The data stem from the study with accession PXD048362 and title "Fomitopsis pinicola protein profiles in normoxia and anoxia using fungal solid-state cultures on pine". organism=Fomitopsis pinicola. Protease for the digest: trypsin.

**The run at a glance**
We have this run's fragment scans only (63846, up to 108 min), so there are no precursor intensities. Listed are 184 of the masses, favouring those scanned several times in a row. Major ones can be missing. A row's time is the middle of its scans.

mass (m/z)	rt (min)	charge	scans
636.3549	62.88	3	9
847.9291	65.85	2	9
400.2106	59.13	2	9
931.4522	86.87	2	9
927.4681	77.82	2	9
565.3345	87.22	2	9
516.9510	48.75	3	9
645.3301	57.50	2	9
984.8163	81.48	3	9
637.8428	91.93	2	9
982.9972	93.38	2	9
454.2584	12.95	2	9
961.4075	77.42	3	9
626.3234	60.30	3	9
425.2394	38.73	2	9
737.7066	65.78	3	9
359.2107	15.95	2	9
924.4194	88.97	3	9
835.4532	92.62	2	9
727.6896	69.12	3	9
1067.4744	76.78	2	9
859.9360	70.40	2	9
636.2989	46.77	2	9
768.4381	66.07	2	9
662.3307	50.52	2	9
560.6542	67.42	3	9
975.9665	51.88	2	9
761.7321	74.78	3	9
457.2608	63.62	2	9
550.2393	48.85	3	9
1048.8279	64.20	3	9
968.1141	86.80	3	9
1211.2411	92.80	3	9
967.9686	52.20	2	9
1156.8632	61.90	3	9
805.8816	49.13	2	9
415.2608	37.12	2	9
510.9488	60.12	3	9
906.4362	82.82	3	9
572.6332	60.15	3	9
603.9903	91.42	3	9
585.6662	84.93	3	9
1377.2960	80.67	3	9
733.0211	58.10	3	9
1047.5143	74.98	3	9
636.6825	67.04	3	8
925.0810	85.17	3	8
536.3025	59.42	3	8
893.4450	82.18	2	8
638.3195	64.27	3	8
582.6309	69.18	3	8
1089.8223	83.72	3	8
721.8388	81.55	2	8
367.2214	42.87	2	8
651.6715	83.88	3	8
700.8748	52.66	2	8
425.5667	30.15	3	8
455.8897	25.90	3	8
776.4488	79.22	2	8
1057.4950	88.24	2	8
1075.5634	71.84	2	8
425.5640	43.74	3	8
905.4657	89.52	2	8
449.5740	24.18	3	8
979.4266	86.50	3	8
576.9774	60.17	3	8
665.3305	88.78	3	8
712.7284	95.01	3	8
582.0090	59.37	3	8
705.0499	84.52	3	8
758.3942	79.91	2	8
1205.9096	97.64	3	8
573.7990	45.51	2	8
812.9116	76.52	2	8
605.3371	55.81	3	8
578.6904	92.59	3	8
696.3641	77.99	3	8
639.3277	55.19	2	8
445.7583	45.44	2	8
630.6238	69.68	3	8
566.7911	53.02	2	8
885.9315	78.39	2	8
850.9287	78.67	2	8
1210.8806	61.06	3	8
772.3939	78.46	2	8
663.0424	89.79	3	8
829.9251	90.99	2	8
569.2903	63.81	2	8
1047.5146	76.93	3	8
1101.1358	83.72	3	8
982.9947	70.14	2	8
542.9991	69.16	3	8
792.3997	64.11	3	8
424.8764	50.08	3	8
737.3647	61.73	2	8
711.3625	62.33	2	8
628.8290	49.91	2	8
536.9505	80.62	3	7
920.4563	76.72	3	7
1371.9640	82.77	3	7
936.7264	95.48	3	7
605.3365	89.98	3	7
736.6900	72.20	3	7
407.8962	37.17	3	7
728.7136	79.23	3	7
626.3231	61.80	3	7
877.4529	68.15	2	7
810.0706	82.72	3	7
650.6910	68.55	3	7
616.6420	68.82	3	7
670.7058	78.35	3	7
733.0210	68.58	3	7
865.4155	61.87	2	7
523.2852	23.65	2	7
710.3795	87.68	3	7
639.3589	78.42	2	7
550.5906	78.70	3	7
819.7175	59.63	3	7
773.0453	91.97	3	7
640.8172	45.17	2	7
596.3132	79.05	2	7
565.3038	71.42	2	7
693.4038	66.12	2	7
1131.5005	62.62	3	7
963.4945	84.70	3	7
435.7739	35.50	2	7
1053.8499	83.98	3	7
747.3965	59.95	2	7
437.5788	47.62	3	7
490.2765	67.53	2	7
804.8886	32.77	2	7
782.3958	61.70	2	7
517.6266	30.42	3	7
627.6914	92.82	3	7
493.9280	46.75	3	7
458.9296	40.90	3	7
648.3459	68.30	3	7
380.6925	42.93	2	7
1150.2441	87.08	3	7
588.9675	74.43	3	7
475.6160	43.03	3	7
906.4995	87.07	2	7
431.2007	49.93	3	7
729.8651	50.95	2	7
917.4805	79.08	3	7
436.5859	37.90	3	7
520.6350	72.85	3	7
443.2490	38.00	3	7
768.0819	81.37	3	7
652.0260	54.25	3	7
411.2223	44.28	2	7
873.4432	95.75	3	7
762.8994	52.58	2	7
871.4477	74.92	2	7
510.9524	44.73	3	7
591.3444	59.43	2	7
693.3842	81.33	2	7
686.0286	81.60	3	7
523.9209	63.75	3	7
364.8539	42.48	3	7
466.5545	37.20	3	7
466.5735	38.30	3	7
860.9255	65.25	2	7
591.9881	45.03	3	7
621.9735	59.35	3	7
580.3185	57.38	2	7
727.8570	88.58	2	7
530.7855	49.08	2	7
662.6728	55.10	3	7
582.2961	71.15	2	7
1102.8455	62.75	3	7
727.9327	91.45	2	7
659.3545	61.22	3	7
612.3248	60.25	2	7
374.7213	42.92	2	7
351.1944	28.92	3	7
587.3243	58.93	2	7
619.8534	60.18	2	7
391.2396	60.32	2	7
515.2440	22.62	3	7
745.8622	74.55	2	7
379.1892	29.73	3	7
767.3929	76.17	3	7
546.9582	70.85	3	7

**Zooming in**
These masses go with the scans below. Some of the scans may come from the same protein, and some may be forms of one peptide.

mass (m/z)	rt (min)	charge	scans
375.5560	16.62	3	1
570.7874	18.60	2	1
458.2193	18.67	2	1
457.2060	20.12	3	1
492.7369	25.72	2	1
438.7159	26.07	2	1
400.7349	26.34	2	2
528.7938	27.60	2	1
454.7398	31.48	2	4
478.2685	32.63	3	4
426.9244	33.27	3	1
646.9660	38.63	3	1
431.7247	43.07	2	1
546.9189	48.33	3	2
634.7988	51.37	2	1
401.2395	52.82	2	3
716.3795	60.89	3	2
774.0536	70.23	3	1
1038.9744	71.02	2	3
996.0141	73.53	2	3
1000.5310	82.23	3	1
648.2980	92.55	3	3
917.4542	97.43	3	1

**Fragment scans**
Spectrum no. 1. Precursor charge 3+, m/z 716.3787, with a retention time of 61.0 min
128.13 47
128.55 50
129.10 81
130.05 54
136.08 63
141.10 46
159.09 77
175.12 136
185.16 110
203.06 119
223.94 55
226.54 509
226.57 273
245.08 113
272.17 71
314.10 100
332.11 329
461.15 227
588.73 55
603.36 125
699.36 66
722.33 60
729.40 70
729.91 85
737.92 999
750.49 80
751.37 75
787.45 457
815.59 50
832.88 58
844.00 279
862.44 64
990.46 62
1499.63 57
Match: (ac)-SSDEIVPGDIVAVNHAGIRR
Posterior probability: 90%
Not ruled out: n/a
Peak assignments:
- 130.05: b1
- 175.12: y1
- 203.06: int(SD)
- 245.08: int(DE)
- 314.10: b3-H2O
- 332.11: b3
- 461.15: b4
- 603.36: y11^2
- 729.40: y14-NH3^2
- 737.92: y14^2
- 787.45: y15^2
- 844.00: y16^2

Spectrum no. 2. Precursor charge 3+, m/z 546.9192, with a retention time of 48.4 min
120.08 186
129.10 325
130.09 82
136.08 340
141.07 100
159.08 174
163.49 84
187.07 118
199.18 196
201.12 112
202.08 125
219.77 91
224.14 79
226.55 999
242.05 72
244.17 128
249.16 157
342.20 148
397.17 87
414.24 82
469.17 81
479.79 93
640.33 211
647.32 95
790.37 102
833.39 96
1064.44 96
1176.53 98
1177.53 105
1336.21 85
Match: GELYLDDGETFSHR
Posterior probability: 90%
Not ruled out: n/a
Peak assignments:
- 120.08: imm(F)
- 136.08: imm(Y)
- 159.08: a2
- 187.07: b2
- 647.32: y5
- 833.39: y7
- 1176.53: y10
- 1177.53: y10 13C

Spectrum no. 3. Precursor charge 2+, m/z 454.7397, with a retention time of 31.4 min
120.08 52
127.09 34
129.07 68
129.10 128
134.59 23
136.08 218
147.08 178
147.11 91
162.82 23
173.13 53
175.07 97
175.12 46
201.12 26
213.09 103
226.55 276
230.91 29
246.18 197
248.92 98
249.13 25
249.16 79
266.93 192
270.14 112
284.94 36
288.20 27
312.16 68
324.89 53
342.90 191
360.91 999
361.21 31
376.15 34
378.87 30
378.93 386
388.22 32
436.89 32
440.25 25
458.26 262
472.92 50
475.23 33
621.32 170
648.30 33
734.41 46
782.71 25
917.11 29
Match: SSLYPDVK
Posterior probability: 99%
Not ruled out: n/a
Peak assignments:
- 129.10: y1-H2O
- 136.08: imm(Y)
- 147.08: a2
- 147.11: y1
- 175.07: b2
- 246.18: y2
- 270.14: b3-H2O
- 312.16: int(PDV)
- 361.21: y3
- 376.15: int(YPD)
- 440.25: y4-H2O
- 458.26: y4
- 621.32: y5
- 734.41: y6

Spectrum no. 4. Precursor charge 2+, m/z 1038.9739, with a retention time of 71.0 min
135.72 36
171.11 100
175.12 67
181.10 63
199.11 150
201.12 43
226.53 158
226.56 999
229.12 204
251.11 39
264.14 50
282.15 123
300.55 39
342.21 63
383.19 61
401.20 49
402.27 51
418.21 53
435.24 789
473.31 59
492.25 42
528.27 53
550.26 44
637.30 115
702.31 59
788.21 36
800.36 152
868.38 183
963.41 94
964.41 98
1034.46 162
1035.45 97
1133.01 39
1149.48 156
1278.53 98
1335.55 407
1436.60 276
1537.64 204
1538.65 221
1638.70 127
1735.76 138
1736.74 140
Match: LDLPTTTGEDAYYSDPYR
Posterior probability: 99%
Not ruled out: n/a
Peak assignments:
- 171.11: int(PT-CO)
- 175.12: y1
- 181.10: int(PT-H2O)
- 199.11: int(PT)
- 201.12: a2
- 229.12: b2
- 342.21: b3
- 418.21: y3-NH3
- 435.24: y3
- 550.26: y4
- 637.30: y5
- 800.36: y6
- 868.38: y15^2
- 963.41: y7
- 964.41: y7 13C
- 1034.46: y8
- 1149.48: y9
- 1278.53: y10
- 1335.55: y11
- 1436.60: y12
- 1537.64: y13
- 1538.65: y13 13C
- 1638.70: y14
- 1735.76: y15

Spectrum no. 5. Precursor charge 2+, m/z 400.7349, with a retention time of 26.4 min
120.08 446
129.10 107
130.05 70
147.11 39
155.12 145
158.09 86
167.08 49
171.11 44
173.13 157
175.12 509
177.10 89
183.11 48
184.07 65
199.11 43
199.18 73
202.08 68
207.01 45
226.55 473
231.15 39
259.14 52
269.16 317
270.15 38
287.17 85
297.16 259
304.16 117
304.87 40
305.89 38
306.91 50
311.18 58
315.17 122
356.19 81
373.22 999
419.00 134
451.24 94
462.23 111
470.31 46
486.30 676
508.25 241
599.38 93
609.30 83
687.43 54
Match: GGSIIPTR
Posterior probability: 70%
Not ruled out: n/a
Peak assignments:
- 158.09: y1-NH3
- 171.11: int(PT-CO)
- 175.12: y1
- 184.07: b3-H2O
- 199.11: int(PT)
- 202.08: b3
- 259.14: y2-NH3
- 287.17: a4
- 297.16: b4-H2O
- 315.17: b4
- 356.19: y3-NH3
- 373.22: y3
- 486.30: y4
- 599.38: y5

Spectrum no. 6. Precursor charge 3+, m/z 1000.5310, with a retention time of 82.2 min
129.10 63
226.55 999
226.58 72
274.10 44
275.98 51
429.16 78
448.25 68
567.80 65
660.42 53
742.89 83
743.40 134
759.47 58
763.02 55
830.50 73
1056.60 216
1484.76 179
Match: MIKPVNYIVITDGAPTDDPEAVIVTTAR
Posterior probability: 60%
Not ruled out: n/a
Peak assignments:
- 274.10: int(TDG)
- 429.16: int(PTDD)
- 448.25: y4
- 660.42: y6
- 742.89: y14^2
- 743.40: y14^2 13C
- 759.47: y7
- 830.50: y8
- 1056.60: y10
- 1484.76: y14

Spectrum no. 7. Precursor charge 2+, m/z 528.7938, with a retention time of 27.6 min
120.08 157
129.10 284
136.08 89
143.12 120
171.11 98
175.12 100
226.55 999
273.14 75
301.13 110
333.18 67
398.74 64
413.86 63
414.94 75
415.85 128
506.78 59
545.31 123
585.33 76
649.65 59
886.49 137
Match: AVNNIIQER
Posterior probability: 80%
Not ruled out: n/a
Peak assignments:
- 143.12: a2
- 171.11: b2
- 175.12: y1
- 545.31: y4
- 886.49: y7

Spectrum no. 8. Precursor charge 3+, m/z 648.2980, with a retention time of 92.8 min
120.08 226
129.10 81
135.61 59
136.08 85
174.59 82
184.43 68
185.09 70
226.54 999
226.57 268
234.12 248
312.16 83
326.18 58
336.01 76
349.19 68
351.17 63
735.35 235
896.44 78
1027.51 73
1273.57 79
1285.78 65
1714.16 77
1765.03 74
Match: NFPDPVDMMHDVEAIGR
Posterior probability: 90%
Not ruled out: n/a
Peak assignments:
- 120.08: imm(F)
- 234.12: a2
- 312.16: int(DPV)
- 735.35: y13^2
- 896.44: y8
- 1027.51: y9
- 1273.57: y11

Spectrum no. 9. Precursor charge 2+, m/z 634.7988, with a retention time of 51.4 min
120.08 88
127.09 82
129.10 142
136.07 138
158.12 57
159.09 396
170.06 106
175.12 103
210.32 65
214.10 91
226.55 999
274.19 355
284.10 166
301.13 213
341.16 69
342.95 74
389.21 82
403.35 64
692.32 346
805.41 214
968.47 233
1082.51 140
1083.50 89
Match: WNYISTDDVR
Posterior probability: 99%
Not ruled out: n/a
Peak assignments:
- 136.07: imm(Y)
- 159.09: imm(W)
- 175.12: y1
- 274.19: y2
- 284.10: b2-NH3
- 301.13: b2
- 389.21: y3
- 692.32: y6
- 805.41: y7
- 968.47: y8
- 1082.51: y9

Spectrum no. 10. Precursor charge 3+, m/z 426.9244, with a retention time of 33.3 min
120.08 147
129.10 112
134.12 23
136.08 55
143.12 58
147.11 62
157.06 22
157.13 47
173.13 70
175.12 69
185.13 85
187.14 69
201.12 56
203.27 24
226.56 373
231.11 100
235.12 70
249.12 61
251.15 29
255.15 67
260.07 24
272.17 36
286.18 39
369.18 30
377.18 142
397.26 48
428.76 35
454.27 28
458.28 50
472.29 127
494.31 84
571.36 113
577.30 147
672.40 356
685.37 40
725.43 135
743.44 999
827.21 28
Match: KMVVIVDPHLK
Posterior probability: 55%
Not ruled out: n/a
Peak assignments:
- 129.10: y1-H2O
- 147.11: y1
- 397.26: y3
- 458.28: b4
- 494.31: y4
- 571.36: b5

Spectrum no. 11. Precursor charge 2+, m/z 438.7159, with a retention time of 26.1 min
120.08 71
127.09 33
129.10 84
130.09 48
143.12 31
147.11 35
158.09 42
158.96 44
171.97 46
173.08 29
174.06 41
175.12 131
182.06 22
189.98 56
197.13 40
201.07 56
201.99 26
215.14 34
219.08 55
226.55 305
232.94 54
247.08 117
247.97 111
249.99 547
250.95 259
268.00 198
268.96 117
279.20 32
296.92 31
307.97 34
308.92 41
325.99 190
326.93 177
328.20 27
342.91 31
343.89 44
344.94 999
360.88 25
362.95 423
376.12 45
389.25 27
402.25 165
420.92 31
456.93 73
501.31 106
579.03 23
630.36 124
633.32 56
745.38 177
Match: MDEVGGLR
Posterior probability: 99%
Not ruled out: n/a
Peak assignments:
- 158.09: y1-NH3
- 175.12: y1
- 219.08: a2
- 247.08: b2
- 328.20: y3-NH3
- 376.12: b3
- 402.25: y4
- 501.31: y5
- 630.36: y6
- 745.38: y7

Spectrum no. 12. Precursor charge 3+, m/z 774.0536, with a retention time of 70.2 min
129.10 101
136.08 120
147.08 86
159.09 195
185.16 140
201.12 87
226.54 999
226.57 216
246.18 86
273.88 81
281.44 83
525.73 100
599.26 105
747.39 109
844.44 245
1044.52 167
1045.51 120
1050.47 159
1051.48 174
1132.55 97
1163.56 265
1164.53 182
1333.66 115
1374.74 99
Match: RYDEAASWALIAEPTTSPDVK
Posterior probability: 90%
Not ruled out: n/a
Peak assignments:
- 129.10: y1-H2O
- 136.08: imm(Y)
- 159.09: imm(W)
- 246.18: y2
- 525.73: b9^2
- 747.39: y7
- 844.44: y8
- 1044.52: y10
- 1050.47: b9
- 1051.48: b9 13C
- 1163.56: b10

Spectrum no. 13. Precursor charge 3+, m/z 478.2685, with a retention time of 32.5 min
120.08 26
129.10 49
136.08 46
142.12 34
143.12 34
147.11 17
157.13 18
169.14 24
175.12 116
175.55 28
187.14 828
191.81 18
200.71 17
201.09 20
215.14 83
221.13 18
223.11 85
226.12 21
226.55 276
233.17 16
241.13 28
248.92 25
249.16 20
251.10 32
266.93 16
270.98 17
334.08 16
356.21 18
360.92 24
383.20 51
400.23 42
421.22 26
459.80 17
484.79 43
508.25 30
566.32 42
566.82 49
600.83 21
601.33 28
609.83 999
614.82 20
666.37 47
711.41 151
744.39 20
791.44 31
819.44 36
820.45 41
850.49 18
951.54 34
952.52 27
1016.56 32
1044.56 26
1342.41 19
Match: TISYTRPTLPQR
Posterior probability: 99%
Not ruled out: n/a
Peak assignments:
- 136.08: imm(Y)
- 175.12: y1
- 187.14: a2
- 215.14: b2
- 223.11: int(SY-CO)
- 226.12: int(PQ)
- 251.10: int(SY)
- 356.21: y6^2
- 383.20: y3-NH3
- 400.23: y3
- 484.79: y8^2
- 508.25: int(SYTR)
- 566.32: y9^2
- 566.82: y9^2 13C
- 600.83: y10-H2O^2
- 601.33: y10-NH3^2
- 609.83: y10^2
- 666.37: y11^2
- 711.41: y6
- 791.44: a7
- 819.44: b7
- 850.49: y7-NH3
- 951.54: y8-NH3

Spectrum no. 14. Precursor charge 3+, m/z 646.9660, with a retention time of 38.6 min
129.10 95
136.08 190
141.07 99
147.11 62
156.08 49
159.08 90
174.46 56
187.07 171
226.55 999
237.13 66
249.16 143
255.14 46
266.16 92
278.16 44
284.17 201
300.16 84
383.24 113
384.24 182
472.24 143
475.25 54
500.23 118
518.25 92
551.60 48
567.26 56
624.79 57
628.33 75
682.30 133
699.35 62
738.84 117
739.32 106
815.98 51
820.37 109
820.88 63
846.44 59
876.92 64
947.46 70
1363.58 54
Match: GELYLDDGETFSHRDGK
Posterior probability: 99%
Not ruled out: n/a
Peak assignments:
- 129.10: y1-H2O
- 136.08: imm(Y)
- 147.11: y1
- 159.08: a2
- 187.07: b2
- 300.16: b3
- 567.26: y10^2
- 624.79: y11^2
- 682.30: y12^2
- 699.35: y6
- 738.84: y13^2
- 820.37: y14^2
- 876.92: y15^2
- 947.46: y8
- 1363.58: y12

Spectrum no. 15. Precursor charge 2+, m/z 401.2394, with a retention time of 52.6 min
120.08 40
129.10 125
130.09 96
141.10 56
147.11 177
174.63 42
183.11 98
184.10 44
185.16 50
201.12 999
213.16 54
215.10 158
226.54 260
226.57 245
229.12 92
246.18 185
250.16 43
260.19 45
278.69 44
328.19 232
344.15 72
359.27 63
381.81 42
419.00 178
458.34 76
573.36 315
Match: DLDVLVK
Posterior probability: 98%
Not ruled out: n/a
Peak assignments:
- 129.10: y1-H2O
- 130.09: y1-NH3
- 147.11: y1
- 185.16: int(VL-CO)
- 201.12: a2
- 213.16: int(VL)
- 215.10: int(DV)
- 229.12: b2
- 246.18: y2
- 328.19: int(LDV)
- 344.15: b3
- 359.27: y3
- 458.34: y4
- 573.36: y5

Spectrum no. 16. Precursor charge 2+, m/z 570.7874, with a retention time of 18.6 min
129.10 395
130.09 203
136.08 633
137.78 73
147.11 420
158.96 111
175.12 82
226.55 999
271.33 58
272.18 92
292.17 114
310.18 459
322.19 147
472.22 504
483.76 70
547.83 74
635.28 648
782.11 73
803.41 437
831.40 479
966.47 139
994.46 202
Match: RAEDYPVYK
Posterior probability: 85%
Not ruled out: n/a
Peak assignments:
- 129.10: y1-H2O
- 130.09: y1-NH3
- 136.08: imm(Y)
- 147.11: y1
- 292.17: y2-H2O
- 310.18: y2
- 472.22: b4
- 635.28: b5
- 803.41: a7
- 831.40: b7
- 966.47: y8-H2O
- 994.46: b8

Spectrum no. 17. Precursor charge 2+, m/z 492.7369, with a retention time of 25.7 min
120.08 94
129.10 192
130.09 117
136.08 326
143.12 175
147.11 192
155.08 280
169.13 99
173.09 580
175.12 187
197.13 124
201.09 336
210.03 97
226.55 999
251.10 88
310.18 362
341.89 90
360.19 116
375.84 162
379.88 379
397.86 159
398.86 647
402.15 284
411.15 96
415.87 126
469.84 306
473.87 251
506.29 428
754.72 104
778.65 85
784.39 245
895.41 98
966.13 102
Match: AEDYPVYK
Posterior probability: 98%
Not ruled out: n/a
Peak assignments:
- 129.10: y1-H2O
- 130.09: y1-NH3
- 136.08: imm(Y)
- 147.11: y1
- 173.09: a2
- 201.09: b2
- 310.18: y2
- 360.19: int(YPV)
- 506.29: y4
- 784.39: y6
- 895.41: y7-H2O

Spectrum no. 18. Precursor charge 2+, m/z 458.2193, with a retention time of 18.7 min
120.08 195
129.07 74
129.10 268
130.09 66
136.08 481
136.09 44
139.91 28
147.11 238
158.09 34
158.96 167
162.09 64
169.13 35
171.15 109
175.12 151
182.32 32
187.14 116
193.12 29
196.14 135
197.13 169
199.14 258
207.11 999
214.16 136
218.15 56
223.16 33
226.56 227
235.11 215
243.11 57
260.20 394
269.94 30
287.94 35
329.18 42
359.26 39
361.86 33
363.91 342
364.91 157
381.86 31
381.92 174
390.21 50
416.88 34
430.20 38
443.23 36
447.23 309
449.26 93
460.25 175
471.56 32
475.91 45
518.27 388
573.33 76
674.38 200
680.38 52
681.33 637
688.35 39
Match: SFYAGSQR
Posterior probability: 99%
Not ruled out: n/a
Peak assignments:
- 120.08: imm(F)
- 129.07: int(AG)
- 136.08: imm(Y)
- 158.09: y1-NH3
- 175.12: y1
- 207.11: a2
- 235.11: b2
- 390.21: y3
- 430.20: y4-NH3
- 447.23: y4
- 518.27: y5
- 681.33: y6

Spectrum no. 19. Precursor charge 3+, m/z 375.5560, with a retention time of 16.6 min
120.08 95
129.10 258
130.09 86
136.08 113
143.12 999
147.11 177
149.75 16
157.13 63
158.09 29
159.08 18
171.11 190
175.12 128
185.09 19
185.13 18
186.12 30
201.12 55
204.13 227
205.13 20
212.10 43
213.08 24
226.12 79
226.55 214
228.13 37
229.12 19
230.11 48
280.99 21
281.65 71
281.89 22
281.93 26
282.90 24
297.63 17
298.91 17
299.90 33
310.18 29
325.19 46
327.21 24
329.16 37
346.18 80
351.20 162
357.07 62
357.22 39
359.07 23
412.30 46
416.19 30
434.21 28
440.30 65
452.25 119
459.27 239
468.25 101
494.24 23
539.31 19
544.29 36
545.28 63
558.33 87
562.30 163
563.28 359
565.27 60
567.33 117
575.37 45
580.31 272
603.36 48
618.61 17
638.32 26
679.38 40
Match: GGKPQVVLNGR
Posterior probability: 99%
Not ruled out: n/a
Peak assignments:
- 158.09: y1-NH3
- 175.12: y1
- 226.12: b3-NH3
- 325.19: b7-NH3^2
- 329.16: y3-NH3
- 346.18: y3
- 459.27: y4
- 468.25: b5
- 558.33: y5
- 567.33: b6

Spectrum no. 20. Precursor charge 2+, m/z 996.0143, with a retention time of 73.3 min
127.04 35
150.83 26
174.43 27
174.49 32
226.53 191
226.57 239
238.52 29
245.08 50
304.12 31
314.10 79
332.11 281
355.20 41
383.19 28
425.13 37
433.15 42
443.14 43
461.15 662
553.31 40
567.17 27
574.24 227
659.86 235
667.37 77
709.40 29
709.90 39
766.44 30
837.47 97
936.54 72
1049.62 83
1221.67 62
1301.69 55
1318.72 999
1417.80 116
Against scan 1, this peptide measures about 156.10 Da lighter. Recurring here: that scan's b3 and b4. Moved by the same mass, divided by the ion's charge: that scan's y14^2 to 659.86 (y13^2 here), y15^2 to 709.40 (y14^2 here).
Match: (ac)-SSDEIVPGDIVAVNHAGIR
Posterior probability: 99%
Not ruled out: n/a
Peak assignments:
- 245.08: int(DE)
- 304.12: a3
- 314.10: b3-H2O
- 332.11: b3
- 383.19: int(PGDI)
- 433.15: a4
- 443.14: b4-H2O
- 461.15: b4
- 574.24: b5
- 659.86: y13^2
- 667.37: y6
- 709.40: y14^2
- 709.90: y14^2 13C
- 766.44: y7
- 837.47: y8
- 936.54: y9
- 1049.62: y10
- 1221.67: y12
- 1301.69: y13-NH3
- 1318.72: y13
- 1417.80: y14

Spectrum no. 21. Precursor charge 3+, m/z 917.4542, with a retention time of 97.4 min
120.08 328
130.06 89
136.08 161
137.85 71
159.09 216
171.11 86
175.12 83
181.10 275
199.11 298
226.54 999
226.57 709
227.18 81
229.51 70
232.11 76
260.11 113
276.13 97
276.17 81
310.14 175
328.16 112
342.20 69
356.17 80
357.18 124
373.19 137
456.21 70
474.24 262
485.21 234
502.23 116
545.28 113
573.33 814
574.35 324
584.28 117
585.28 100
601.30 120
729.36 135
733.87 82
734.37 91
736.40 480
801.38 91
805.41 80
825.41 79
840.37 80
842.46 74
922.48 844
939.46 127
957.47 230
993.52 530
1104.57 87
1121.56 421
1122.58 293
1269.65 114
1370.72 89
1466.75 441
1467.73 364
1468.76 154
Match: QMIEVQLDPTEPTFQAWYPTVTR
Posterior probability: 99%
Not ruled out: n/a
Peak assignments:
- 120.08: imm(F)
- 136.08: imm(Y)
- 159.09: imm(W)
- 171.11: int(PT-CO)
- 175.12: y1
- 181.10: int(PT-H2O)
- 199.11: int(PT)
- 232.11: a2
- 260.11: b2
- 276.13: int(FQ)
- 276.17: y2
- 356.17: b3-NH3
- 357.18: int(EVQ)
- 373.19: b3
- 474.24: a4
- 485.21: b4-NH3
- 502.23: b4
- 545.28: int(PTFQA)
- 573.33: y5
- 584.28: b5-NH3
- 601.30: b5
- 729.36: b6
- 733.87: y12^2
- 734.37: y12^2 13C
- 736.40: y6
- 825.41: b7-NH3
- 842.46: b7
- 922.48: y7
- 939.46: b8-H2O
- 957.47: b8
- 993.52: y8
- 1104.57: y9-NH3
- 1121.56: y9
- 1466.75: y12

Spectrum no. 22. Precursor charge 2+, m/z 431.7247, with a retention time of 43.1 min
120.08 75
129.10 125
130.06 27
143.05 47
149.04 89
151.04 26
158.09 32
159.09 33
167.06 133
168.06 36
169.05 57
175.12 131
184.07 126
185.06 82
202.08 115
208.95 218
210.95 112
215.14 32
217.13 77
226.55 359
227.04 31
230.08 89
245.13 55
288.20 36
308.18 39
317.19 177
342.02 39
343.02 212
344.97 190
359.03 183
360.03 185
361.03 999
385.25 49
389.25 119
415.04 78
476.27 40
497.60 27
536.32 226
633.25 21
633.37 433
Match: NDPFTLR
Posterior probability: 99%
Not ruled out: n/a
Peak assignments:
- 120.08: imm(F)
- 158.09: y1-NH3
- 175.12: y1
- 202.08: a2
- 230.08: b2
- 288.20: y2
- 308.18: y5-H2O^2
- 317.19: y5^2
- 389.25: y3
- 536.32: y4
- 633.37: y5

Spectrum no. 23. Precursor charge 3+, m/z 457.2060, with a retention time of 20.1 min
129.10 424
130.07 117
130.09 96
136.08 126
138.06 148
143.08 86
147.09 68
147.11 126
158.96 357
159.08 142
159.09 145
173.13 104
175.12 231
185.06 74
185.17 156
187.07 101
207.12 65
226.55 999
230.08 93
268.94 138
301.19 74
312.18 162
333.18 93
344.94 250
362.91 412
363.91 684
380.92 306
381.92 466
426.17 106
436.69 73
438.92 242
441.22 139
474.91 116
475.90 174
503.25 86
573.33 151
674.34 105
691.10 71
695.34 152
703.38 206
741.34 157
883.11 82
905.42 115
Match: DNVHYGGWEHR
Posterior probability: 90%
Not ruled out: n/a
Peak assignments:
- 136.08: imm(Y)
- 159.09: imm(W)
- 175.12: y1
- 230.08: b2
- 312.18: y2
- 441.22: y3
- 741.34: y6

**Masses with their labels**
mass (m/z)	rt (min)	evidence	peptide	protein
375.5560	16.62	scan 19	GGKPQVVLNGR	Glucosidase II subunit alpha (S8ECS5)
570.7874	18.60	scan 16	RAEDYPVYK	Glucosidase II subunit alpha (S8ECS5)
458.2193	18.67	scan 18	SFYAGSQR	Glucosidase II subunit alpha (S8ECS5)
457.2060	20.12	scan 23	DNVHYGGWEHR	Glucosidase II subunit alpha (S8ECS5)
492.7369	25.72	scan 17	AEDYPVYK	Glucosidase II subunit alpha (S8ECS5)
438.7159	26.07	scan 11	MDEVGGLR	Glucosidase II subunit alpha (S8ECS5)
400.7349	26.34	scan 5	GGSIIPTR (uncertain)	Glucosidase II subunit alpha (S8ECS5), if the peptide is right
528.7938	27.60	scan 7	AVNNIIQER (uncertain)	Kinase-like protein (A0A165RH11), if the peptide is right
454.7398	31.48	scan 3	SSLYPDVK	Glucosidase II subunit alpha (S8ECS5)
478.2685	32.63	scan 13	TISYTRPTLPQR	Uncharacterized protein (S8FR84)
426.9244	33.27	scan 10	KMVVIVDPHLK (uncertain)	Glucosidase II subunit alpha (S8ECS5), if the peptide is right
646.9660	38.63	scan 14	GELYLDDGETFSHRDGK	Glucosidase II subunit alpha (S8ECS5)
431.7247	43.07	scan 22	NDPFTLR	Glucosidase II subunit alpha (S8ECS5)
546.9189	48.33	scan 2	GELYLDDGETFSHR	Glucosidase II subunit alpha (S8ECS5)
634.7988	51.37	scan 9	WNYISTDDVR	Glucosidase II subunit alpha (S8ECS5)
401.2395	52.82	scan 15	DLDVLVK	Glucosidase II subunit alpha (S8ECS5)
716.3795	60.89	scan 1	(ac)-SSDEIVPGDIVAVNHAGIRR	Uncharacterized protein (S8FR84)
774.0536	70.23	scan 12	RYDEAASWALIAEPTTSPDVK	Glucosidase II subunit alpha (S8ECS5)
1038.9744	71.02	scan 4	LDLPTTTGEDAYYSDPYR	Glucosidase II subunit alpha (S8ECS5)
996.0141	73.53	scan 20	(ac)-SSDEIVPGDIVAVNHAGIR	Uncharacterized protein (S8FR84)
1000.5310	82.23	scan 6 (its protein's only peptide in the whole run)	MIKPVNYIVITDGAPTDDPEAVIVTTAR (uncertain)	VWFA domain-containing protein (S8FKA5), if the peptide is right (rests on one peptide)
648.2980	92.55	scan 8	NFPDPVDMMHDVEAIGR	Glucosidase II subunit alpha (S8ECS5)
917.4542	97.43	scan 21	QMIEVQLDPTEPTFQAWYPTVTR	Uncharacterized protein (S8FR84)

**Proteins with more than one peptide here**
- Scans 1, 13, 20 and 21: 4 peptides of Uncharacterized protein (FOMPIDRAFT_1121847, S8FR84, Fomitopsis schrenkii). These scans cover residues 2-21, 36-58 and 62-73 of its 82 residues.
- Scans 2, 3, 4, 8, 9, 11, 12, 14, 15, 16, 17, 18, 19, 22 and 23: 15 peptides of Glucosidase II subunit alpha (FOMPIDRAFT_158335, S8ECS5, Fomitopsis schrenkii). These scans cover residues 75-82, 99-106, 108-128, 162-172, 260-277, 382-391, 426-442, 454-462, 466-472, 546-556, 590-597, 815-821 and 832-848 of its 964 residues. Scans 5 and 10 may belong here too.